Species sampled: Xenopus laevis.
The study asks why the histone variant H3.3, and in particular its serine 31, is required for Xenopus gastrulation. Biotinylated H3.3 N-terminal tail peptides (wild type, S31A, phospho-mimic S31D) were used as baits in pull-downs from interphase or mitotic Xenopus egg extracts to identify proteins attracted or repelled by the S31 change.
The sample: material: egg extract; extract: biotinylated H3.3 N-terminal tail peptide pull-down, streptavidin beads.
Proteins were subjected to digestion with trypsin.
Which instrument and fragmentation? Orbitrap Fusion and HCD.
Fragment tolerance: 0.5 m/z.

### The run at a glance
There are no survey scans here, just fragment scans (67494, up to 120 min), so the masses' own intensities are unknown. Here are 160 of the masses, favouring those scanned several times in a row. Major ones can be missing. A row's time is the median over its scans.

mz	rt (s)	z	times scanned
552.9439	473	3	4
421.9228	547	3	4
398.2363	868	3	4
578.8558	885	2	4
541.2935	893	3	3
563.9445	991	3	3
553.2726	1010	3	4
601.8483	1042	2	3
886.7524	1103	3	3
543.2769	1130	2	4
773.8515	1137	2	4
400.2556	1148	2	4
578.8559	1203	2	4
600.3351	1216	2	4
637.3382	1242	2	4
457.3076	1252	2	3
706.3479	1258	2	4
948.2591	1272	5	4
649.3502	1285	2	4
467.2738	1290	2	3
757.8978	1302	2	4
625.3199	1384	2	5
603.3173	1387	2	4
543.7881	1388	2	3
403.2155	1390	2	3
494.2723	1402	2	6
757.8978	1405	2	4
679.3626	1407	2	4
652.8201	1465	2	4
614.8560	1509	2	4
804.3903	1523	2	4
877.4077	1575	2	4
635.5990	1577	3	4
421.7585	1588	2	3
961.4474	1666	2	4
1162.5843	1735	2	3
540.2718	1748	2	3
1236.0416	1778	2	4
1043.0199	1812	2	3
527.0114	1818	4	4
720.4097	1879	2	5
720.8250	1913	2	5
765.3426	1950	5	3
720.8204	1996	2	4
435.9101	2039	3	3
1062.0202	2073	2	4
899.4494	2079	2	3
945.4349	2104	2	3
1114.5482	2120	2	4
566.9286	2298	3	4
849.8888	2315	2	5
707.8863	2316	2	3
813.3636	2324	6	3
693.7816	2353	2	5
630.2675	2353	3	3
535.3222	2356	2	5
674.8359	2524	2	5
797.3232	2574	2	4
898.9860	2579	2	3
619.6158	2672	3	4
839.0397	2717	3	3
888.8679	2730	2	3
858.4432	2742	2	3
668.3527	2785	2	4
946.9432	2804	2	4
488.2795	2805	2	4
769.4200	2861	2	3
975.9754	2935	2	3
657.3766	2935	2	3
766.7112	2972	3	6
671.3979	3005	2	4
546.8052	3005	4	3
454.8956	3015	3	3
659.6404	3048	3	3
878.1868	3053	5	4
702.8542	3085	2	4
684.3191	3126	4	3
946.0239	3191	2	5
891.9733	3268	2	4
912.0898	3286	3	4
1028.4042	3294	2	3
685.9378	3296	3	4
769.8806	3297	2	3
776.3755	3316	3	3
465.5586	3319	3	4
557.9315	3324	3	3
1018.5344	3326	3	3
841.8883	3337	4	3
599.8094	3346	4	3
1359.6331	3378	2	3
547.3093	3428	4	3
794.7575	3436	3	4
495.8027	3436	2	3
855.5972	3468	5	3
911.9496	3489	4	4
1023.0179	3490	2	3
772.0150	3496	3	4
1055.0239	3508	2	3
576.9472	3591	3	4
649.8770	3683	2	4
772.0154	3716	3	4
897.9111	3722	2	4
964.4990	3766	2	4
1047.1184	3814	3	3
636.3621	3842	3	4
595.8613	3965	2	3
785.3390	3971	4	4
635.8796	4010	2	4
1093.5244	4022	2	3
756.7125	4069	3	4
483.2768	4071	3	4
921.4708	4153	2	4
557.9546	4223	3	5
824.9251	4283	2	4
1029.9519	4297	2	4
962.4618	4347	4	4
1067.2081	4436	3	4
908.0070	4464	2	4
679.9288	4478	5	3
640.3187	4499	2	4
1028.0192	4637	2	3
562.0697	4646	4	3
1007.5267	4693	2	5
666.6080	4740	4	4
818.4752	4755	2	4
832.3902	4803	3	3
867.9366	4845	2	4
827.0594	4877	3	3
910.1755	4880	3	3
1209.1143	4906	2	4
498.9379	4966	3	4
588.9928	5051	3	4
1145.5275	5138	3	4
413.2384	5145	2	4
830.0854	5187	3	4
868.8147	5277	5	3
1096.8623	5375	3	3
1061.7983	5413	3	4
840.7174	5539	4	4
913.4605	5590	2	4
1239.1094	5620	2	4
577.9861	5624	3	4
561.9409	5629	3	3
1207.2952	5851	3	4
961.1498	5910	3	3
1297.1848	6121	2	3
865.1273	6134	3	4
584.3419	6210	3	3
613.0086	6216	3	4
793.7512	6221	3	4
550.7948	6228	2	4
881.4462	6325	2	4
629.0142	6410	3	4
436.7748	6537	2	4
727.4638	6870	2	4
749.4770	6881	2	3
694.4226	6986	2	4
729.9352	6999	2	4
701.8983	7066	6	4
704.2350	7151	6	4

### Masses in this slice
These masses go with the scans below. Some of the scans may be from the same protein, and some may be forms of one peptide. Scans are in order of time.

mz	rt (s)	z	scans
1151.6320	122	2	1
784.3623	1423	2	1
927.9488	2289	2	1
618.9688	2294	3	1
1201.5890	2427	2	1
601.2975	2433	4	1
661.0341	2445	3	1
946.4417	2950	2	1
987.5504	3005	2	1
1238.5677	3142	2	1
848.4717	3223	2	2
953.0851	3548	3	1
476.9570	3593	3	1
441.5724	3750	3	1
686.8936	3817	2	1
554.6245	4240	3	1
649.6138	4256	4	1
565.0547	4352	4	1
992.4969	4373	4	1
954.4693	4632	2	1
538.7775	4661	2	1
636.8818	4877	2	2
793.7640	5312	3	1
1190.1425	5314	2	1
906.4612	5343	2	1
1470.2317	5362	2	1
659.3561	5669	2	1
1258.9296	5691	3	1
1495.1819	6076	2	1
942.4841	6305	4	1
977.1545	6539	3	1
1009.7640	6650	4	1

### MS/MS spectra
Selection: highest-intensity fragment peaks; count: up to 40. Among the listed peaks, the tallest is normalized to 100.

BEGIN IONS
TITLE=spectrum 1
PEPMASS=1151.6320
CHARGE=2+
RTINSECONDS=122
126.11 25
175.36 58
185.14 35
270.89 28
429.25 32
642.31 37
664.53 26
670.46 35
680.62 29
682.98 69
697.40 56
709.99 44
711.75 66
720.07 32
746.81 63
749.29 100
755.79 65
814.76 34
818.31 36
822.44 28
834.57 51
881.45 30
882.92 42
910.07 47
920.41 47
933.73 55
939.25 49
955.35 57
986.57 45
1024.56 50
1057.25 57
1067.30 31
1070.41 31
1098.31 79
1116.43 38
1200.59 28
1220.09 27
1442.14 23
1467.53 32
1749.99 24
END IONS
Rank 1: none found

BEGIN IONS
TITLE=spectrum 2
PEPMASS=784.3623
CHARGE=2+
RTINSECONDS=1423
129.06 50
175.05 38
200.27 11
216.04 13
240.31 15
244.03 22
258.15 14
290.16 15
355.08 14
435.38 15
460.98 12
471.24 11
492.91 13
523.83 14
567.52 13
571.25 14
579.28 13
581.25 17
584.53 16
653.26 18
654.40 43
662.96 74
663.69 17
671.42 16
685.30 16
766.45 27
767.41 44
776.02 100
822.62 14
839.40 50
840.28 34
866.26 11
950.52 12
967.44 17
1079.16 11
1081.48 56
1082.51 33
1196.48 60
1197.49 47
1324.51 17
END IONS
Rank 1: NEKDNQGESMFLR (near certain, 99%)
Source protein: Nuclear pore complex protein Nup93 (nup93, Q7ZX96)
Assigned peaks: 175.05 y1+ +R, 435.38 y3+ +FL, 653.26 y5+ +SM, 839.40 y7+ +GE, 967.44 y8+ +Q, 1081.48 y9+ +N, 1196.48 y10+ +D, 1324.51 y11+ +K, 662.96 y11++, 244.03 b2+ +NE, 355.08 b3-NH3+, 216.04 a2+, 840.28 y7+ isotope, 1082.51 y9+ isotope, 1197.49 y10+ isotope

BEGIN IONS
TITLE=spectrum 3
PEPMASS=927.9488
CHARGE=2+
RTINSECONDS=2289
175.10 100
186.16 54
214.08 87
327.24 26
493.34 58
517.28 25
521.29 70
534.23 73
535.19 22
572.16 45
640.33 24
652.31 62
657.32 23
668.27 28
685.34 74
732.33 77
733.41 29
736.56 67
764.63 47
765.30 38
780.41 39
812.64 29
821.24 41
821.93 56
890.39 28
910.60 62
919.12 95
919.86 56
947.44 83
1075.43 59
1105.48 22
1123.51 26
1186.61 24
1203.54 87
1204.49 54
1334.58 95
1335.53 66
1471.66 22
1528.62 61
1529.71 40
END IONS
Rank 1: NVLGHMQQGGTPTPFDR (near certain, 99%)
Source protein: ATP-dependent 6-phosphofructokinase (pfkm.S, Q6DD69)
Assigned peaks: 175.10 y1+ +R, 534.23 y4+ +PFD, 732.33 y6+ +PT, 890.39 y8+ +GT, 947.44 y9+ +G, 1075.43 y10+ +Q, 1203.54 y11+ +Q, 1334.58 y12+ +M, 668.27 y12++, 1471.66 y13+ +H, 736.56 y13++, 1528.62 y14+ +G, 765.30 y14++, 821.24 y15++ +L, 214.08 b2+ +NV, 327.24 b3+ +L, 521.29 b5+ +GH, 652.31 b6+ +M, 780.41 b7+ +Q, 1123.51 b11+, 517.28 y4-NH3+, 1186.61 y11-NH3+, 812.64 y15-H2O++, 1105.48 b11-H2O+, 186.16 a2+, 919.12 parent-H2O++, 919.86 parent-NH3++, 535.19 y4+ isotope, 733.41 y6+ isotope, 1204.49 y11+ isotope, 1335.53 y12+ isotope, 1529.71 y14+ isotope

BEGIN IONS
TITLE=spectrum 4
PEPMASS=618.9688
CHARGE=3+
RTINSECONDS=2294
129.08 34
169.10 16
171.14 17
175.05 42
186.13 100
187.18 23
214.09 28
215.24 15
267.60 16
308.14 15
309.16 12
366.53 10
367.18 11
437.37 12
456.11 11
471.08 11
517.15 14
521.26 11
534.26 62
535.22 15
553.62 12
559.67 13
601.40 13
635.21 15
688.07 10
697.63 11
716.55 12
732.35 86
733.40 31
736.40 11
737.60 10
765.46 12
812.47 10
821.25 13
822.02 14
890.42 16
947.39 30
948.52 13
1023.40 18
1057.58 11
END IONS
The same neutral mass as scan 3, in a different charge state and at about the same time. Recurring here: that scan's b5+, y1+, y4+, y6+, y8+, y9+, y13++ and y15++.
Rank 1: NVLGHMQQGGTPTPFDR (near certain, 99%)
Source protein: ATP-dependent 6-phosphofructokinase (pfkm.S, Q6DD69)
Assigned peaks: 175.05 y1+ +R, 534.26 y4+ +PFD, 267.60 y4++, 635.21 y5+ +T, 732.35 y6+ +P, 890.42 y8+ +GT, 947.39 y9+ +G, 736.40 y13++, 821.25 y15++ +LG, 214.09 b2+ +NV, 521.26 b5+ +LGH, 812.47 y15-H2O++, 367.18 b4-NH3+, 186.13 a2+, 535.22 y4+ isotope, 733.40 y6+ isotope, 948.52 y9+ isotope

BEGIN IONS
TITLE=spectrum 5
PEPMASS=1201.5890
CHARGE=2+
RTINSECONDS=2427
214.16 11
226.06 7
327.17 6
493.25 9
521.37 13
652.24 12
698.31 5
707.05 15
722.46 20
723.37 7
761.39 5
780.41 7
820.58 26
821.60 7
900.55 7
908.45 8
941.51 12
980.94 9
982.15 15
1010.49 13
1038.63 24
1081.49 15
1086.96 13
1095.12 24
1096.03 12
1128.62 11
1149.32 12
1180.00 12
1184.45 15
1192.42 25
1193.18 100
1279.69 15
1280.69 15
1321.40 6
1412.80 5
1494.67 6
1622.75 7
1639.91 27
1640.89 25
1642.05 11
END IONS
Relative to scan 4, the neutral mass is about 547.28 Da heavier. Recurring here: that scan's b2+ and b5+. Moved by the same mass, divided by the ion's charge: scan 4's y1+ to 722.46 (y6+ here), y4+ to 1081.49 (y9+ here), y6+ to 1279.69 (y11+ here), y9+ to 1494.67 (y14+ here), y15++ to 1095.12 (y20++ here).
Rank 1: NVLGHMQQGGTPTPFDRNFGTK (very likely, 90%)
Source protein: ATP-dependent 6-phosphofructokinase (pfkm.S, Q6DD69)
Assigned peaks: 722.46 y6+, 1081.49 y9+ +PFD, 1279.69 y11+ +PT, 1494.67 y14+ +GGT, 1622.75 y15+ +Q, 941.51 y17++ +MQ, 1038.63 y19++ +GH, 1095.12 y20++ +L, 214.16 b2+ +NV, 327.17 b3+ +L, 521.37 b5+ +GH, 652.24 b6+ +M, 780.41 b7+ +Q, 908.45 b8+ +Q, 1128.62 b21++, 493.25 a5+, 1192.42 parent-H2O++, 723.37 y6+ isotope, 1280.69 y11+ isotope

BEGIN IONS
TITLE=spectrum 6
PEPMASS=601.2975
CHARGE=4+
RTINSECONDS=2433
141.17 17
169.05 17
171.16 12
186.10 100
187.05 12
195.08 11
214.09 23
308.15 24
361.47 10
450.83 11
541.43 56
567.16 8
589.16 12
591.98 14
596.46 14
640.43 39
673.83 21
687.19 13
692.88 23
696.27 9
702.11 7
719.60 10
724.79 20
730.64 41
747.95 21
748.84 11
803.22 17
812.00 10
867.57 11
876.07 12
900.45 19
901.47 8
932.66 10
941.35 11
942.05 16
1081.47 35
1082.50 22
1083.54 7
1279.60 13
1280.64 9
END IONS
Same neutral mass as scan 5, at another charge and at about the same time. Recurring here: scan 5's b2+, y9+, y11+ and y17++.
Rank 1: NVLGHMQQGGTPTPFDRNFGTK (near certain, 99%)
Source protein: ATP-dependent 6-phosphofructokinase (pfkm.S, Q6DD69)
Assigned peaks: 1081.47 y9+, 541.43 y9++, 591.98 y10++ +T, 1279.60 y11+ +P, 640.43 y11++, 719.60 y13++ +GT, 747.95 y14++ +G, 812.00 y15++ +Q, 876.07 y16++ +Q, 941.35 y17++ +M, 673.83 y18+++ +H, 692.88 y19+++ +G, 730.64 y20+++ +L, 214.09 b2+ +NV, 932.66 y17-H2O++, 186.10 a2+, 1082.50 y9+ isotope, 1280.64 y11+ isotope

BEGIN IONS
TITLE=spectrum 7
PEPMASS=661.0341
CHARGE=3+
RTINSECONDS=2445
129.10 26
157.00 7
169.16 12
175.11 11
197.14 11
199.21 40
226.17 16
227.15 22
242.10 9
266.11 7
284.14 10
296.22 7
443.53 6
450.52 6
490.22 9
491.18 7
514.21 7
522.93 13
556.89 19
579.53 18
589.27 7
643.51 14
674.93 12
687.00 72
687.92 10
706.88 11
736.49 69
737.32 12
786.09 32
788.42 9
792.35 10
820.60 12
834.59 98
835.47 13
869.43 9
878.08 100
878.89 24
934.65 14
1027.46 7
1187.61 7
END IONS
Rank 1: LLSPVVSQISAPQSNRER (near certain, 99%)
Source protein: Nuclear pore complex protein Nup93 (nup93, Q7ZX96)
Assigned peaks: 175.11 y1+ +R, 522.93 y9++, 579.53 y10++ +I, 643.51 y11++ +Q, 687.00 y12++ +S, 736.49 y13++ +V, 786.09 y14++ +V, 834.59 y15++ +P, 556.89 y15+++, 878.08 y16++ +S, 934.65 y17++ +L, 227.15 b2+ +LL, 157.00 y1-H2O+, 1027.46 y9-NH3+, 296.22 b3-H2O+, 199.21 a2+

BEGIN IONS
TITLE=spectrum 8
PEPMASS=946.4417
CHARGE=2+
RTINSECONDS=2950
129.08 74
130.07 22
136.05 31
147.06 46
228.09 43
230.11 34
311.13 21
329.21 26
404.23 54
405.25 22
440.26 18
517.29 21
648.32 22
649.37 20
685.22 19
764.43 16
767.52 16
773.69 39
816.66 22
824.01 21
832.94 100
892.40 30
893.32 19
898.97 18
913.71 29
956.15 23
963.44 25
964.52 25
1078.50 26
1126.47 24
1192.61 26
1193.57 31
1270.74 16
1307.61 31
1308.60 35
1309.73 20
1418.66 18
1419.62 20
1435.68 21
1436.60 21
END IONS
Rank 1: INTQQDNDAEDMISAVK (near certain, 99%)
Source protein: Tyrosine-protein kinase BAZ1B (baz1b, A8DZJ1)
Assigned peaks: 147.06 y1+ +K, 404.23 y4+ +SAV, 517.29 y5+ +I, 648.32 y6+ +M, 892.40 y8+ +ED, 963.44 y9+ +A, 1078.50 y10+ +D, 1192.61 y11+ +N, 1307.61 y12+ +D, 1435.68 y13+ +Q, 832.94 y15++ +TQ, 228.09 b2+ +IN, 329.21 b3+ +T, 129.08 y1-H2O+, 1418.66 y13-NH3+, 824.01 y15-H2O++, 311.13 b3-H2O+, 440.26 b4-NH3+, 893.32 y8+ isotope, 1419.62 y13-NH3+ isotope, 1436.60 y13+ isotope

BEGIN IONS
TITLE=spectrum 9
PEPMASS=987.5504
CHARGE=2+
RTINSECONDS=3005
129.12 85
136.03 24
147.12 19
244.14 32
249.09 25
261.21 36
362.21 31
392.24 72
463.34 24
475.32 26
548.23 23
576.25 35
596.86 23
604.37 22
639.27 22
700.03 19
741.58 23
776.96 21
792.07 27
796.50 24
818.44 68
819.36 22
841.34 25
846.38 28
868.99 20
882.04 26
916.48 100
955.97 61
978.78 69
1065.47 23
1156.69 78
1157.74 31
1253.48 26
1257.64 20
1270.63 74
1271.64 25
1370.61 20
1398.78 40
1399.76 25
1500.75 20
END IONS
Rank 1: LYDLAKNPDKVLELTNK (near certain, 99%)
Source protein: Nuclear pore complex protein Nup93 (nup93, Q7ZX96)
Assigned peaks: 147.12 y1+ +K, 261.21 y2+ +N, 362.21 y3+ +T, 475.32 y4+ +L, 604.37 y5+ +E, 1156.69 y10+, 1270.63 y11+ +N, 1398.78 y12+ +K, 700.03 y12++, 792.07 y14++ +LA, 392.24 b3+ +LYD, 576.25 b5+ +LA, 818.44 b7+ +KN, 1257.64 b11+, 129.12 y1-H2O+, 244.14 y2-NH3+, 741.58 b13-H2O++, 249.09 a2+, 548.23 a5+, 978.78 parent-H2O++, 136.03 Y immonium, 819.36 b7+ isotope, 1157.74 y10+ isotope, 1271.64 y11+ isotope, 1399.76 y12+ isotope

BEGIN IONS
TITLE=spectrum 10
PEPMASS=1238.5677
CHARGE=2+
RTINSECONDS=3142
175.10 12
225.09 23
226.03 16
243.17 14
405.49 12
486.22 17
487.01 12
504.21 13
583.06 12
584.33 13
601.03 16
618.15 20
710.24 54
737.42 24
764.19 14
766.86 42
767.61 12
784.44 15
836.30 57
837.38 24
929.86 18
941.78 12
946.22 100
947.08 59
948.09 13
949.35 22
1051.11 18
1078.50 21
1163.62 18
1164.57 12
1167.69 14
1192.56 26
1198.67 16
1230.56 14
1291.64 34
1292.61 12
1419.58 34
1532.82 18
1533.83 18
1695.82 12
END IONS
Rank 1: SHFNNHVLENVQLYYNQNNE (near certain, 99%)
Source protein: adenine phosphoribosyltransferase (XELAEV_18011708mg, A0A974DME5)
Assigned peaks: 504.21 y4+, 618.15 y5+ +N, 225.09 b2+ +SH, 486.22 b4+ +FN, 737.42 b6+ +NH, 836.30 b7+ +V, 949.35 b8+ +L, 1078.50 b9+ +E, 1192.56 b10+ +N, 1291.64 b11+ +V, 1419.58 b12+ +Q, 710.24 b12++, 1532.82 b13+ +L, 766.86 b13++, 1695.82 b14+ +Y, 1051.11 b17++ +YNQ, 764.19 y6-NH3+, 583.06 b5-NH3+, 929.86 b15++ or y15-H2O++, 837.38 b7+ isotope, 1292.61 b11+ isotope, 1533.83 b13+ isotope

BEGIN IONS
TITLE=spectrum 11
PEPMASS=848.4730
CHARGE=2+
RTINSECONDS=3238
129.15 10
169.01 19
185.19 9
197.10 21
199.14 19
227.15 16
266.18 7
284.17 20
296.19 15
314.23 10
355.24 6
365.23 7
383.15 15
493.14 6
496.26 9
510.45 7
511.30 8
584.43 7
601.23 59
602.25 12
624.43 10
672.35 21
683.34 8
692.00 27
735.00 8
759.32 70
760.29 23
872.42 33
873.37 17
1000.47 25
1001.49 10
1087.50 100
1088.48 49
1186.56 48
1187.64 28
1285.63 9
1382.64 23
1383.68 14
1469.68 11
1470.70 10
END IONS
Rank 1: LLSPVVSQISAPQSNR (near certain, 99%)
Source protein: Nuclear pore complex protein Nup93 (nup93, Q7ZX96)
Assigned peaks: 601.23 y5+, 672.35 y6+ +A, 759.32 y7+ +S, 872.42 y8+ +I, 1000.47 y9+ +Q, 1087.50 y10+ +S, 1186.56 y11+ +V, 1285.63 y12+ +V, 1382.64 y13+ +P, 692.00 y13++, 1469.68 y14+ +S, 227.15 b2+ +LL, 314.23 b3+ +S, 510.45 b5+ +PV, 584.43 y5-NH3+, 296.19 b3-H2O+, 199.14 a2+, 383.15 a4+, 602.25 y5+ isotope, 760.29 y7+ isotope, 873.37 y8+ isotope, 1001.49 y9+ isotope, 1088.48 y10+ isotope, 1187.64 y11+ isotope, 1383.68 y13+ isotope, 1470.70 y14+ isotope

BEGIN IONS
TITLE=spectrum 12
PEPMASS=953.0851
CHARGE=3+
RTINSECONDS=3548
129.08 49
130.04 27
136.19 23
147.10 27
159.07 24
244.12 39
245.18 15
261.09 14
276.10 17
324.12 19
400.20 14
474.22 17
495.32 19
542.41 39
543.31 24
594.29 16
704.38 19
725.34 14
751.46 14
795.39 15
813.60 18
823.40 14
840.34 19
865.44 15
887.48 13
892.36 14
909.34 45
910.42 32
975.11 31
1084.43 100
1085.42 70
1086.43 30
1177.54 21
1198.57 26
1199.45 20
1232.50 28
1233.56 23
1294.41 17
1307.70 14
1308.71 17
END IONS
Rank 1: TSQQNVHNPPEPSGWNPFDDDNFSK (very likely, 90%)
Source protein: non-specific serine/threonine protein kinase (aak1.L, A0A8J0UT06)
Assigned peaks: 147.10 y1+ +K, 495.32 y4+ +NFS, 725.34 y6+ +DD, 840.34 y7+ +D, 1084.43 y9+ +PF, 1198.57 y10+ +N, 813.60 y14++, 975.11 y17++ +PPE, 795.39 b7+, 909.34 b8+ +N, 1232.50 b11+ +PPE, 887.48 b16++, 129.08 y1-H2O+, 823.40 y7-NH3+, 892.36 b8-NH3+, 159.07 W immonium, 910.42 b8+ isotope, 1085.42 y9+ isotope, 1199.45 y10+ isotope, 1233.56 b11+ isotope

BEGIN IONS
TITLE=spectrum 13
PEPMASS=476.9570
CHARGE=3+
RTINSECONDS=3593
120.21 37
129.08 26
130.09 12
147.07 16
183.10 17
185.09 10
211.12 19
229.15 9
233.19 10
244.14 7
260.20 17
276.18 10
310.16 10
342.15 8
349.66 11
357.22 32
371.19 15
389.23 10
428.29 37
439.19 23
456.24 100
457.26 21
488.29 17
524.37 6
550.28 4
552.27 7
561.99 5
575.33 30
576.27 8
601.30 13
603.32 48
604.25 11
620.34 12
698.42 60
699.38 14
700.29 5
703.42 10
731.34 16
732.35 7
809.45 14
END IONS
Rank 1: RSLVFQPLVELK (near certain, 99%)
Source protein: ATP-dependent 6-phosphofructokinase (pfkm.S, Q6DD69)
Assigned peaks: 147.07 y1+ +K, 260.20 y2+ +L, 389.23 y3+ +E, 488.29 y4+ +V, 601.30 y5+ +L, 698.42 y6+ +P, 349.66 y6++, 244.14 b2+ +RS, 357.22 b3+ +L, 456.24 b4+ +V, 229.15 b4++, 603.32 b5+ +F, 731.34 b6+ +Q, 371.19 y3-H2O+, 809.45 y7-NH3+, 439.19 b4-NH3+, 428.29 a4+, 575.33 a5+, 129.08 a1+ or y1-H2O+, 120.21 F immonium, 457.26 b4+ isotope, 604.25 b5+ isotope, 699.38 y6+ isotope, 732.35 b6+ isotope

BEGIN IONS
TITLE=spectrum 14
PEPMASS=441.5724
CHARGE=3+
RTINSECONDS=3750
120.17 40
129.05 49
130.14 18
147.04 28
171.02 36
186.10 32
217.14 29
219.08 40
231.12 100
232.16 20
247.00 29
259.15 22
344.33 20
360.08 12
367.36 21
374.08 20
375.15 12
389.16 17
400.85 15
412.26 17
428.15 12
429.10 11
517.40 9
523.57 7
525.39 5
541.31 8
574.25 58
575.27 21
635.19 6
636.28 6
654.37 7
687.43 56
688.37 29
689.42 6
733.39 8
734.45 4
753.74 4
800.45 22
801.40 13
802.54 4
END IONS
Rank 1: EFDMLLGKLEK (near certain, 99%)
Source protein: Nuclear pore complex protein Nup93 (nup93, Q7ZX96)
Assigned peaks: 147.04 y1+ +K, 389.16 y3+ +LE, 517.40 y4+ +K, 574.25 y5+ +G, 687.43 y6+ +L, 344.33 y6++, 800.45 y7+ +L, 400.85 y7++, 129.05 y1-H2O+, 374.08 b3-H2O+, 120.17 F immonium, 575.27 y5+ isotope, 688.37 y6+ isotope, 801.40 y7+ isotope

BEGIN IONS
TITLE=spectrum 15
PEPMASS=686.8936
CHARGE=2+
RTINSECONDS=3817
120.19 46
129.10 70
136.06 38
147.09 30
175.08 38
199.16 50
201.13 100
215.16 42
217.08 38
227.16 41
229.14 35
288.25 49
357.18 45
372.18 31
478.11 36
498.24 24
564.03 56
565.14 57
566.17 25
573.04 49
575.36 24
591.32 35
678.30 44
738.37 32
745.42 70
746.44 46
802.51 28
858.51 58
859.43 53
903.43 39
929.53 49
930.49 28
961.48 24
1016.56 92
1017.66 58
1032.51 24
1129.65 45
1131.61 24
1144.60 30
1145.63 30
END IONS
Rank 1: DLQSAISKLEIR (near certain, 99%)
Source protein: Elongation factor 1-delta (XELAEV_18032489mg, A0A974CPL5)
Assigned peaks: 175.08 y1+ +R, 288.25 y2+ +I, 745.42 y6+, 858.51 y7+ +I, 929.53 y8+ +A, 1016.56 y9+ +S, 1144.60 y10+ +Q, 573.04 y10++, 229.14 b2+ +DL, 357.18 b3+ +Q, 498.24 b5-NH3+, 201.13 a2+, 930.49 y8+ isotope, 1017.66 y9+ isotope

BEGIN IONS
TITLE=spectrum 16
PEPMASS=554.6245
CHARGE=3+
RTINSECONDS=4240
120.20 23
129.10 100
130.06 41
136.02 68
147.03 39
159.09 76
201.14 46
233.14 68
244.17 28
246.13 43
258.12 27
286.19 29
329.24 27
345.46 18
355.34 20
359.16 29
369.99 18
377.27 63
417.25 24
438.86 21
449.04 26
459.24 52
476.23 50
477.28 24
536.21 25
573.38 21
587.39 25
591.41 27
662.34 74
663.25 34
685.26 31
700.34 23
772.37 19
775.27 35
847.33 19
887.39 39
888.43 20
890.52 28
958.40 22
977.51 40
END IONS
Rank 1: LDDKNVSDLWVMVK (near certain, 99%)
Source protein: Nuclear pore complex protein Nup93 (nup93, Q7ZX96)
Assigned peaks: 147.03 y1+ +K, 246.13 y2+ +V, 377.27 y3+ +M, 476.23 y4+ +V, 662.34 y5+ +W, 890.52 y7+ +DL, 977.51 y8+ +S, 685.26 b6+, 772.37 b7+ +S, 887.39 b8+ +D, 129.10 y1-H2O+, 359.16 y3-H2O+, 459.24 y4-NH3+, 201.14 a2+, 775.27 y6+ or y13++, 159.09 W immonium, 663.25 y5+ isotope, 888.43 b8+ isotope

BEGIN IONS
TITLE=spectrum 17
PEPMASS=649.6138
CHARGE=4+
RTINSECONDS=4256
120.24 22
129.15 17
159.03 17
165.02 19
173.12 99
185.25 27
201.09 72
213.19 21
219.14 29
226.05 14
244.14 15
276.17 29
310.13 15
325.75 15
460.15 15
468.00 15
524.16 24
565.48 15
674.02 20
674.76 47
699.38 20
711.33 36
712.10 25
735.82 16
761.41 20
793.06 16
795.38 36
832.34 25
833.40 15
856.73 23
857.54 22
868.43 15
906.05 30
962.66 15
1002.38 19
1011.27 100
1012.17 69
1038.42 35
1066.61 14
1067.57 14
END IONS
Rank 1: SLVFQPLVELKEQTDFAHRLPK (very likely, 90%)
Source protein: ATP-dependent 6-phosphofructokinase (pfkm.S, Q6DD69)
Assigned peaks: 244.14 y2+ +PK, 325.75 y5++ +HRL, 868.43 y7+ +FA, 735.82 y12++, 856.73 y14++ +EL, 906.05 y15++ +V, 962.66 y16++ +L, 1011.27 y17++ +P, 674.76 y17+++, 201.09 b2+ +SL, 129.15 y1-H2O+, 1067.57 y9-NH3+, 173.12 a2+, 120.24 F immonium

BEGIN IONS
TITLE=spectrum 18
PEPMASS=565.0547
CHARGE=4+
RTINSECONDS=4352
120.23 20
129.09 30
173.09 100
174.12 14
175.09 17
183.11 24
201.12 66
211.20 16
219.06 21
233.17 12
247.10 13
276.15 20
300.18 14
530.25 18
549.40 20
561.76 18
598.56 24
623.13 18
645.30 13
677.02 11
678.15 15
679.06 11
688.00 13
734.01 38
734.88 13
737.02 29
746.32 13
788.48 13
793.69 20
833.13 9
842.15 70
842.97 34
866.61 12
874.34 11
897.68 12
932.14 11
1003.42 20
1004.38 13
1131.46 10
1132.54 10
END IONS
Against scan 17, the neutral mass is about 338.24 Da lighter. Shared peaks include scan 17's b2+. Shifted by that mass, divided by the ion's charge: that scan's y7+ to 530.25 (y4+ here), y15++ to 737.02 (y12++ here), y16++ to 793.69 (y13++ here), y17++ to 842.15 (y14++ here), y17+++ to 561.76 (y14+++ here).
Rank 1: SLVFQPLVELKEQTDFAHR (near certain, 99%)
Source protein: ATP-dependent 6-phosphofructokinase (pfkm.S, Q6DD69)
Assigned peaks: 175.09 y1+ +R, 530.25 y4+ +FAH, 645.30 y5+ +D, 746.32 y6+ +T, 874.34 y7+ +Q, 1003.42 y8+ +E, 1131.46 y9+ +K, 623.13 y10++ +L, 737.02 y12++ +VE, 793.69 y13++ +L, 842.15 y14++ +P, 561.76 y14+++, 201.12 b2+ +SL, 300.18 b3+ +V, 833.13 y14-H2O++, 183.11 b2-H2O+, 173.09 a2+, 1004.38 y8+ isotope

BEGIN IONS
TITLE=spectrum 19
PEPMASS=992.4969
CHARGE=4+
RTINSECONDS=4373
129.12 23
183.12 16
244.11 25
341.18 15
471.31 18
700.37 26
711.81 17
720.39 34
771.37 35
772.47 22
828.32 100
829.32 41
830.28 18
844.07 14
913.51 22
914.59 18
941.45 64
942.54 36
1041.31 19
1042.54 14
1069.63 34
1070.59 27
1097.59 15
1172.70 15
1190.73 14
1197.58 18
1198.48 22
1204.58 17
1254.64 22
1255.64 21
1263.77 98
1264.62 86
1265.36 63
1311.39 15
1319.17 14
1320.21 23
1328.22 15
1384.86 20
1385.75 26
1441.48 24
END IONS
Rank 1: RLETEAAGLQQNQPSSCSSAPDLNFPLPGEKGPACLIK (very likely, 90%)
Source protein: Mini-chromosome maintenance complex-binding protein (mcmbp, Q7ZYP6)
Assigned peaks: 1172.70 y23++, 1385.75 y27++, 700.37 b6+, 771.37 b7+ +A, 828.32 b8+ +G, 941.45 b9+ +L, 471.31 b9++, 1197.58 b11+ +QQ, 1311.39 b12+ +N, 720.39 b13++ +Q, 913.51 a9+, 129.12 a1+ or y1-H2O+, 1069.63 b10+ or b21-H2O++, 772.47 b7+ isotope, 942.54 b9+ isotope

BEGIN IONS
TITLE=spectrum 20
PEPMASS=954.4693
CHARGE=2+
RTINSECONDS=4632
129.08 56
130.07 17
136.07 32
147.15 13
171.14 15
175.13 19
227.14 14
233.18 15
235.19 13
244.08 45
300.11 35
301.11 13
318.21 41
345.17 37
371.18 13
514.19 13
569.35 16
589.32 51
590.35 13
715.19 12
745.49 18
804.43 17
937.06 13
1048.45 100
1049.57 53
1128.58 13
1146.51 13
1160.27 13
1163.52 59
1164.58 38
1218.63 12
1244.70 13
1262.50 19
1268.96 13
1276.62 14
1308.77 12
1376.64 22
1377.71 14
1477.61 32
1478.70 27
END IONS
Rank 1: TSEITNVDPFGSAPFPTK (near certain, 99%)
Source protein: non-specific serine/threonine protein kinase (aak1.L, A0A8J0UT06)
Assigned peaks: 147.15 y1+ +K, 345.17 y3+ +PT, 589.32 y5+ +PF, 804.43 y8+ +GSA, 1048.45 y10+ +PF, 1163.52 y11+ +D, 1262.50 y12+ +V, 1376.64 y13+ +N, 1477.61 y14+ +T, 318.21 b3+ +TSE, 745.49 b7+, 129.08 y1-H2O+, 1146.51 y11-NH3+, 1244.70 y12-H2O+, 171.14 b2-H2O+, 300.11 b3-H2O+, 514.19 b5-H2O+, 590.35 y5+ isotope, 1049.57 y10+ isotope, 1164.58 y11+ isotope, 1377.71 y13+ isotope, 1478.70 y14+ isotope

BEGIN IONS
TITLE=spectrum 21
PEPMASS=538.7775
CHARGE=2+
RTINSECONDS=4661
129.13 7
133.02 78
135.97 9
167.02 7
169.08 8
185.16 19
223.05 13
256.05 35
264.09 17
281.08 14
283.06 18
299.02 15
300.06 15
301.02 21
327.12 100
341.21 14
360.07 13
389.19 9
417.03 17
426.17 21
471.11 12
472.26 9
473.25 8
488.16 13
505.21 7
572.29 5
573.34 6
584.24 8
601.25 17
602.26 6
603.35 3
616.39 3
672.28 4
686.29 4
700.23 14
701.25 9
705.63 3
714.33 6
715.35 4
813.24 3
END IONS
Rank 1: LVQMEVLMN (very likely, 90%)
Source protein: Nuclear pore complex protein Nup93 (nup93, Q7ZX96)
Assigned peaks: 133.02 y1+ +N, 264.09 y2+ +M, 341.21 b3+ +LVQ, 472.26 b4+ +M, 601.25 b5+ +E, 700.23 b6+ +V, 360.07 y3-NH3+, 584.24 b5-NH3+, 185.16 a2+, 573.34 a5+, 672.28 a6+, 602.26 b5+ isotope

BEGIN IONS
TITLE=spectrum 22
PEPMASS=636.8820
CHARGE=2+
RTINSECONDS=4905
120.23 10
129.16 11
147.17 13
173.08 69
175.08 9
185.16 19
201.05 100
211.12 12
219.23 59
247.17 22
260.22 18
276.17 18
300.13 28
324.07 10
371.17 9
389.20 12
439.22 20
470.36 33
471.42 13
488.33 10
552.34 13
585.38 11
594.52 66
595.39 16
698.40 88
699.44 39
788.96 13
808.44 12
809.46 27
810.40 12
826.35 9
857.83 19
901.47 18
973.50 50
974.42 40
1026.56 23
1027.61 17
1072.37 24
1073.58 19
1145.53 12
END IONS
Relative to scan 13, the neutral mass is about 156.10 Da lighter. The peaks in common include that scan's y1+, y2+, y3+, y4+ and y6+. Shifted by that mass: that scan's b3+ to 201.05 (b2+ here), b4+ to 300.13 (b3+ here).
Rank 1: SLVFQPLVELK (near certain, 99%)
Source protein: ATP-dependent 6-phosphofructokinase (pfkm.S, Q6DD69)
Assigned peaks: 147.17 y1+ +K, 260.22 y2+ +L, 389.20 y3+ +E, 488.33 y4+ +V, 698.40 y6+ +PL, 826.35 y7+ +Q, 973.50 y8+ +F, 201.05 b2+ +SL, 300.13 b3+ +V, 371.17 y3-H2O+, 808.44 y7-H2O+, 809.46 y7-NH3+, 173.08 a2+, 699.44 y6+ isotope, 810.40 y7-NH3+ isotope, 974.42 y8+ isotope

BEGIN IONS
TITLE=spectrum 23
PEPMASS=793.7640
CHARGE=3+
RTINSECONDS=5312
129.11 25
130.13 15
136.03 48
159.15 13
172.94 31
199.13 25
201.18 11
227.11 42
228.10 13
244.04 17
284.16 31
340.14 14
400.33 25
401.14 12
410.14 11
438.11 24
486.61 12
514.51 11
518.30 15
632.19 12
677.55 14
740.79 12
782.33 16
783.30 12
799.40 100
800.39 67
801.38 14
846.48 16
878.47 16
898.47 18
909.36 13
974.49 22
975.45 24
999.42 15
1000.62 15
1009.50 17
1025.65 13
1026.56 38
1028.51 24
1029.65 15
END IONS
Rank 1: LLLNEDTNLPEGATVPALGLSNK (very likely, 90%)
Source protein: Elongator complex protein 2 (XELAEV_18033349mg, A0A974HDX1)
Assigned peaks: 518.30 y5+, 898.47 y9+, 999.42 y10+ +T, 677.55 y14++, 227.11 b2+ +LL, 340.14 b3+ +L, 1026.56 b9+, 129.11 y1-H2O+, 244.04 y2-NH3+, 1009.50 b9-NH3+, 199.13 a2+, 400.33 y8++ or b7++, 799.40 y8+ or b7+

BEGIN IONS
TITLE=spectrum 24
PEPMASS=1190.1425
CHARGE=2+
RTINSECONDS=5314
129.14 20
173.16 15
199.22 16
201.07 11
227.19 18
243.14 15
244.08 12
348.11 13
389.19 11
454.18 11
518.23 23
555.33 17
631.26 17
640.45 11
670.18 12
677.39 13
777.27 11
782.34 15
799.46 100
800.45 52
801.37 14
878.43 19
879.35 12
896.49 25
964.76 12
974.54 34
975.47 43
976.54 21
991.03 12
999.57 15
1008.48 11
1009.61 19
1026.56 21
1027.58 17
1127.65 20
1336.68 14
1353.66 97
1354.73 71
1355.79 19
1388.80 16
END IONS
Same neutral mass as scan 23, at another charge and at about the same time. Recurring here: that scan's b2+, b9+, y5+, y10+ and y14++.
Rank 1: LLLNEDTNLPEGATVPALGLSNK (very likely, 90%)
Source protein: Elongator complex protein 2 (XELAEV_18033349mg, A0A974HDX1)
Assigned peaks: 348.11 y3+ +SNK, 518.23 y5+ +GL, 631.26 y6+ +L, 999.57 y10+, 1127.65 y12+ +GA, 1353.66 y14+ +PE, 677.39 y14++, 227.19 b2+ +LL, 454.18 b4+ +LN, 1026.56 b9+, 129.14 y1-H2O+, 243.14 y2-H2O+, 1336.68 y14-NH3+, 782.34 b7-NH3+, 896.49 b8-NH3+, 1008.48 b9-H2O+, 1009.61 b9-NH3+, 199.22 a2+, 555.33 a5+, 799.46 y8+ or b7+, 1027.58 b9+ isotope, 1354.73 y14+ isotope

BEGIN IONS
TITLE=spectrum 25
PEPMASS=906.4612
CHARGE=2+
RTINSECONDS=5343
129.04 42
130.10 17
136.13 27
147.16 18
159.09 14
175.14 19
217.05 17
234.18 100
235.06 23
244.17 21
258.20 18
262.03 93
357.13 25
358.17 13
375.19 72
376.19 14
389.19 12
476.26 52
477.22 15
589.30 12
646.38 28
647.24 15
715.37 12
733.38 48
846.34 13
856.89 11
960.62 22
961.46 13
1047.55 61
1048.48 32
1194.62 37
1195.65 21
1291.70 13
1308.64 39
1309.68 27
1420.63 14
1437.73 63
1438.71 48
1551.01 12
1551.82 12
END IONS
Rank 1: NFIENFSNISGISLEK (near certain, 99%)
Source protein: Elongator complex protein 2 (XELAEV_18033349mg, A0A974HDX1)
Assigned peaks: 147.16 y1+ +K, 389.19 y3+ +LE, 476.26 y4+ +S, 589.30 y5+ +I, 646.38 y6+ +G, 733.38 y7+ +S, 846.34 y8+ +I, 960.62 y9+ +N, 1047.55 y10+ +S, 1194.62 y11+ +F, 1308.64 y12+ +N, 1437.73 y13+ +E, 262.03 b2+ +NF, 375.19 b3+ +I, 129.04 y1-H2O+, 258.20 y2-H2O+, 715.37 y7-H2O+, 1291.70 y12-NH3+, 1420.63 y13-NH3+, 244.17 b2-H2O+, 357.13 b3-H2O+, 234.18 a2+, 376.19 b3+ isotope, 477.22 y4+ isotope, 647.24 y6+ isotope, 961.46 y9+ isotope, 1048.48 y10+ isotope, 1195.65 y11+ isotope, 1309.68 y12+ isotope, 1438.71 y13+ isotope

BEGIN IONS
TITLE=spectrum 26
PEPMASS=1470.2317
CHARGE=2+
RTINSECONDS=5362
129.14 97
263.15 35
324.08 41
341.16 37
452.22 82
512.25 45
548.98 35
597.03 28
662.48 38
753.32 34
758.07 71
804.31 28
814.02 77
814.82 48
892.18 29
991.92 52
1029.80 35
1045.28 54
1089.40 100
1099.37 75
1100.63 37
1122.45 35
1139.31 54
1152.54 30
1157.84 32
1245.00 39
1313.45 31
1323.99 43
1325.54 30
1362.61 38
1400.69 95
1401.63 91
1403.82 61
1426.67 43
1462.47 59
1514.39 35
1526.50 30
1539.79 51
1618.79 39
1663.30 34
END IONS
Rank 1: ADHQPITEASYVNIPTIALCNTDSPLR (long shot, 35%); ADHQPLTEASYVNIPTIALCNTDSPLR (long shot, 35%); ADHQPLTEASYVNLPTIALCNTDSPLR (long shot, 15%)
These differ only by I and L, which have the same mass.
Source protein: Small ribosomal subunit protein uS2 (rpsa, Q3ZM03)
Assigned peaks (top candidate): 1400.69 y13+, 324.08 b3+ +ADH, 452.22 b4+ +Q, 662.48 b6+ +PI, 892.18 b8+ +TE, 1426.67 b13+, 1539.79 b14+ +I, 1618.79 b15-H2O+, 1089.40 y10+ or y20++, 1401.63 y13+ isotope

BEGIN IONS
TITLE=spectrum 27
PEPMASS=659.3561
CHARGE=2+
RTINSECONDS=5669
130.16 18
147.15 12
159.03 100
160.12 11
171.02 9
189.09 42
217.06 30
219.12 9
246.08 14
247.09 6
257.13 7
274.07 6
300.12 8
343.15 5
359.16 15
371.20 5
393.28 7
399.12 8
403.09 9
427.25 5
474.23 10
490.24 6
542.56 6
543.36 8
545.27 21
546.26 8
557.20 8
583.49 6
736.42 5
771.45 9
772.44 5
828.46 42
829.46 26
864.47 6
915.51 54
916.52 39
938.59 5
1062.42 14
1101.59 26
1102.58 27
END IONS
Rank 1: SEWSGLLADLVK (near certain, 99%)
Source protein: ATP-dependent 6-phosphofructokinase (pfkm.S, Q6DD69)
Assigned peaks: 147.15 y1+ +K, 246.08 y2+ +V, 359.16 y3+ +L, 474.23 y4+ +D, 545.27 y5+ +A, 771.45 y7+ +LL, 828.46 y8+ +G, 915.51 y9+ +S, 1101.59 y10+ +W, 217.06 b2+ +SE, 403.09 b3+ +W, 490.24 b4+ +S, 189.09 a2+, 159.03 W immonium, 546.26 y5+ isotope, 772.44 y7+ isotope, 829.46 y8+ isotope, 916.52 y9+ isotope

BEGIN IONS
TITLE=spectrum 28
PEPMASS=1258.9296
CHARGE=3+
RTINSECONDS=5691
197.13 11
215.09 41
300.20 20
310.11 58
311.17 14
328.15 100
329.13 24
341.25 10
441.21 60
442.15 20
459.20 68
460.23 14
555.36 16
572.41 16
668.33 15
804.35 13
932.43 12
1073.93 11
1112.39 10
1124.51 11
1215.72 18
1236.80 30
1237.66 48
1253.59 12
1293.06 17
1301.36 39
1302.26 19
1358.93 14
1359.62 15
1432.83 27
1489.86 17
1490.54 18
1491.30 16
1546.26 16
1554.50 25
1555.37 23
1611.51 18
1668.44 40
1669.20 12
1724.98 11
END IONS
Rank 1: (+42.01)-ATLLNLEDFDEPETRPDTSYYNTDKTMLPAGSK (very likely, 90%)
Source protein: ATP-dependent 6-phosphofructokinase (pfkm.S, Q6DD69)
Assigned peaks: 459.20 y5+, 572.41 y6+ +L, 804.35 y8+ +TM, 932.43 y9+ +K, 1236.80 y22++, 1301.36 y23++ +E, 1358.93 y24++ +D, 1489.86 y26++ +DF, 1554.50 y27++ +E, 1112.39 y29+++ +NL, 215.09 b2+ +(+42.01)-AT, 328.15 b3+ +L, 441.21 b4+ +L, 555.36 b5+ +N, 668.33 b6+ +L, 197.13 b2-H2O+, 310.11 b3-H2O+, 300.20 a3+, 442.15 b4+ isotope, 460.23 y5+ isotope

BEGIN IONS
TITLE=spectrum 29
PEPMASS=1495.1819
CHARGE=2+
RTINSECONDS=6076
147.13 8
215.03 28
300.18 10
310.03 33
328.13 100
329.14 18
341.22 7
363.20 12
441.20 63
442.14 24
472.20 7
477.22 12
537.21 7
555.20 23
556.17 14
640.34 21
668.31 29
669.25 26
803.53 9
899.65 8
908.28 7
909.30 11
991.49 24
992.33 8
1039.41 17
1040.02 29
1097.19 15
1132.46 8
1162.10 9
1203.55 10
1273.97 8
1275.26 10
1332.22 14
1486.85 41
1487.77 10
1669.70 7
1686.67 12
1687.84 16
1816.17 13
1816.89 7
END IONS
Compared with scan 28, the neutral mass is about 785.42 Da lighter. Recurring here: that scan's b2+, b3+, b4+, b5+ and b6+. Shifted by that mass, divided by the ion's charge: that scan's y9+ to 147.13 (y1+ here), y23++ to 908.28 (y15++ here), y26++ to 1097.19 (y18++ here).
Rank 1: (+42.01)-ATLLNLEDFDEPETRPDTSYYNTDK (near certain, 99%)
Source protein: ATP-dependent 6-phosphofructokinase (pfkm.S, Q6DD69)
Assigned peaks: 147.13 y1+ +K, 363.20 y3+ +TD, 477.22 y4+ +N, 991.49 y8+, 1203.55 y10+ +PD, 1686.67 y14+, 908.28 y15++ +E, 1039.41 y17++ +FD, 1097.19 y18++ +D, 1275.26 y21++ +NLE, 215.03 b2+ +(+42.01)-AT, 328.13 b3+ +L, 441.20 b4+ +L, 555.20 b5+ +N, 668.31 b6+ +L, 1669.70 y14-NH3+, 310.03 b3-H2O+, 537.21 b5-H2O+, 300.18 a3+, 640.34 a6+ or y5+, 442.14 b4+ isotope, 992.33 y8+ isotope

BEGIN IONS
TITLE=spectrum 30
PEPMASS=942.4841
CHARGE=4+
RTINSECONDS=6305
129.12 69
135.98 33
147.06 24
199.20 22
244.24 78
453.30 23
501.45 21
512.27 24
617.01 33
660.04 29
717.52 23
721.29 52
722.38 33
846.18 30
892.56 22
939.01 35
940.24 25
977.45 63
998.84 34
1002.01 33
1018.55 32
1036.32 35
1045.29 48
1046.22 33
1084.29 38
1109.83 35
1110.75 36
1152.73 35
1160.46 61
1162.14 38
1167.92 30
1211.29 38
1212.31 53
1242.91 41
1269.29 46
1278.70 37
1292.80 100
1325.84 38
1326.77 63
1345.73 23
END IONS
Rank 1: VVSGHLQPSLVDLCTEAAERLDDKNVSDLWVMVK (very likely, 90%)
Source protein: Nuclear pore complex protein Nup93 (nup93, Q7ZX96)
Assigned peaks: 147.06 y1+ +K, 977.45 y8+, 660.04 y11++ +KNV, 717.52 y12++ +D, 1045.29 y18++, 1109.83 y19++ +E, 1160.46 y20++ +T, 846.18 y22+++ +LC, 1325.84 y23++ +D, 199.20 b2+ +VV, 721.29 b7+, 453.30 b9++ +PS, 1018.55 b10+ +L, 617.01 b12++ +VD, 1345.73 b13+ +L, 1167.92 b22++, 129.12 y1-H2O+

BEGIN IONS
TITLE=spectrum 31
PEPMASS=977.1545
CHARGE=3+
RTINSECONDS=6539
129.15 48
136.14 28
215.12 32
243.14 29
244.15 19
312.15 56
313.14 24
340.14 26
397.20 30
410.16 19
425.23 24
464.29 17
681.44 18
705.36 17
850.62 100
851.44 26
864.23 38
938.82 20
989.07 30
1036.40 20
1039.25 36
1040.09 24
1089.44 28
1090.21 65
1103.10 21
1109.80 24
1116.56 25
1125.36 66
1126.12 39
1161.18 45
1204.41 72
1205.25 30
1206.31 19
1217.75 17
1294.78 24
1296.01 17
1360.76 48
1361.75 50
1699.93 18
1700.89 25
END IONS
Rank 1: LES(+79.97)LSAATTFEPLEPVKDTDIQGFLK (likely, 80%); LESLS(+79.97)AATTFEPLEPVKDTDIQGFLK (long shot, 5%)
Same sequence; the site is what is uncertain.
Source protein: Nuclear pore complex protein Nup93 (nup93, Q7ZX96)
Assigned peaks (top candidate): 464.29 y4+, 705.36 y6+ +IQ, 1036.40 y9+ +DTD, 1360.76 y12+ +PVK, 1699.93 y15+ +PLE, 850.62 y15++, 1039.25 y18++ +TFE, 1089.44 y19++ +T, 1125.36 y20++ +A, 1204.41 y22++ +SA, 243.14 b2+ +LE, 410.16 b3+ +S(+79.97), 129.15 y1-H2O+, 312.15 b3-H3PO4+, 425.23 b4-H3PO4+, 215.12 a2+, 938.82 b17-H2O++ or b17-NH3++, 1116.56 y20-NH3++ or y20-H2O++, 1361.75 y12+ isotope

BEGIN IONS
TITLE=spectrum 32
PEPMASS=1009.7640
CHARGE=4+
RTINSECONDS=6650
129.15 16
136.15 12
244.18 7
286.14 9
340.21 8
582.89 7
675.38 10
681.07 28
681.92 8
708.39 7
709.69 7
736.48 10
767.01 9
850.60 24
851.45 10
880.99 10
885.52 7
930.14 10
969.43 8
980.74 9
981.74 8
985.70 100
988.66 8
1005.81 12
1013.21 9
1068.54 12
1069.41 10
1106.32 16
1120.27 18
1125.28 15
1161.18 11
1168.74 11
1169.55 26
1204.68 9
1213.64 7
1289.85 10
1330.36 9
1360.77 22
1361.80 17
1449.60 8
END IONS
Rank 1: GLDISHISQRLES(+79.97)LSAATTFEPLEPVKDTDIQGFLK (long shot, 35%); GLDISHISQRLESLS(+79.97)AATTFEPLEPVKDTDIQGFLK (long shot, 25%); GLDISHIS(+79.97)QRLESLSAATTFEPLEPVKDTDIQGFLK (long shot, 10%); GLDIS(+79.97)HISQRLESLSAATTFEPLEPVKDTDIQGFLK (long shot, 5%); something unlisted (long shot, 25%)
Same sequence; the site is what is uncertain.
Source protein: Nuclear pore complex protein Nup93 (nup93, Q7ZX96), if the peptide is right
Assigned peaks (top candidate): 582.89 y10++, 1360.77 y12+ +PV, 681.07 y12++, 850.60 y15++ +PLE, 988.66 y17++ +FE, 1125.28 y20++ +ATT, 1213.64 y32+++, 286.14 b3+ +GLD, 736.48 b7+, 675.38 b12++, 930.14 b17++, 980.74 b18++ +T, 1169.55 b21++ +TFE, 129.15 y1-H2O+, 1068.54 y29-H3PO4+++, 709.69 b13-H3PO4++, 885.52 b16-H2O++, 880.99 b17-H3PO4++, 1120.27 b21-H3PO4++, 1168.74 b22-H3PO4++, 1289.85 b24-H3PO4++, 708.39 a7+, 985.70 parent-H3PO4++++, 1361.80 y12+ isotope

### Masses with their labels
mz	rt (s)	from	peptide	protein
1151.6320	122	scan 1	unknown	-
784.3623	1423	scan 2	NEKDNQGESMFLR	nup93
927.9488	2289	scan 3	NVLGHMQQGGTPTPFDR	pfkm.S
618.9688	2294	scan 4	NVLGHMQQGGTPTPFDR	pfkm.S
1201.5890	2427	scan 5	NVLGHMQQGGTPTPFDRNFGTK	pfkm.S
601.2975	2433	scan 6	NVLGHMQQGGTPTPFDRNFGTK	pfkm.S
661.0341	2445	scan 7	LLSPVVSQISAPQSNRER	nup93
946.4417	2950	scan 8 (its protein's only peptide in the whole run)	INTQQDNDAEDMISAVK	baz1b (rests on one peptide)
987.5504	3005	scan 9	LYDLAKNPDKVLELTNK	nup93
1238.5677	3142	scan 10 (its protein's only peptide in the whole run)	SHFNNHVLENVQLYYNQNNE	adenine phosphoribosyltransferase (A0A974DME5) (rests on one peptide)
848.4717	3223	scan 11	LLSPVVSQISAPQSNR	nup93
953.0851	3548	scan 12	TSQQNVHNPPEPSGWNPFDDDNFSK	aak1.L
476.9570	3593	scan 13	RSLVFQPLVELK	pfkm.S
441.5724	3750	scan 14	EFDMLLGKLEK	nup93
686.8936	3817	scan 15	DLQSAISKLEIR	Elongation factor 1-delta (A0A974CPL5)
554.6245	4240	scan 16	LDDKNVSDLWVMVK	nup93
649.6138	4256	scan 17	SLVFQPLVELKEQTDFAHRLPK	pfkm.S
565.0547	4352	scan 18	SLVFQPLVELKEQTDFAHR	pfkm.S
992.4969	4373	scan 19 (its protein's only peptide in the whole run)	RLETEAAGLQQNQPSSCSSAPDLNFPLPGEKGPACLIK	mcmbp (rests on one peptide)
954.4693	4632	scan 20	TSEITNVDPFGSAPFPTK	aak1.L
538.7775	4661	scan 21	LVQMEVLMN	nup93
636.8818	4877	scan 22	SLVFQPLVELK	pfkm.S
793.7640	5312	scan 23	LLLNEDTNLPEGATVPALGLSNK	Elongator complex protein 2 (A0A974HDX1)
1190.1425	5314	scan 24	LLLNEDTNLPEGATVPALGLSNK	Elongator complex protein 2 (A0A974HDX1)
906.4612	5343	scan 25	NFIENFSNISGISLEK	Elongator complex protein 2 (A0A974HDX1)
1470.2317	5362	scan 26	ADHQPITEASYVNIPTIALCNTDSPLR (I or L uncertain)	rpsa
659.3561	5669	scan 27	SEWSGLLADLVK	pfkm.S
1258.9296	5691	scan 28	(+42.01)-ATLLNLEDFDEPETRPDTSYYNTDKTMLPAGSK	pfkm.S
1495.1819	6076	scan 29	(+42.01)-ATLLNLEDFDEPETRPDTSYYNTDK	pfkm.S
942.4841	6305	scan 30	VVSGHLQPSLVDLCTEAAERLDDKNVSDLWVMVK	nup93
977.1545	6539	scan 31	LES(+79.97)LSAATTFEPLEPVKDTDIQGFLK (site uncertain)	nup93
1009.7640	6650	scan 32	GLDISHISQRLES(+79.97)LSAATTFEPLEPVKDTDIQGFLK (only a guess)	nup93, if the peptide is right

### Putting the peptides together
- Scans 2, 7, 9, 11, 14, 16, 21, 30 and 31: 9 peptides of Nuclear pore complex protein Nup93 (nup93, Q7ZX96). These scans cover residues 78-103, 196-229, 557-569, 580-590, 629-663 and 812-820 of its 820 residues. Scan 32 may belong here too.
- Scans 3, 4, 5, 6, 13, 17, 18, 22, 27, 28 and 29: 9 peptides of ATP-dependent 6-phosphofructokinase (pfkm.S, Q6DD69). These scans cover residues 2-34, 159-170, 685-706 and 744-766 of its 808 residues.
- Scans 12 and 20: 2 peptides of non-specific serine/threonine protein kinase (aak1.L, A0A8J0UT06). These scans cover residues 655-679 and 1237-1254 of its 1260 residues.
- Scans 23, 24 and 25: 2 peptides of Elongator complex protein 2 (XELAEV_18033349mg, A0A974HDX1). These scans cover residues 488-526 of its 846 residues.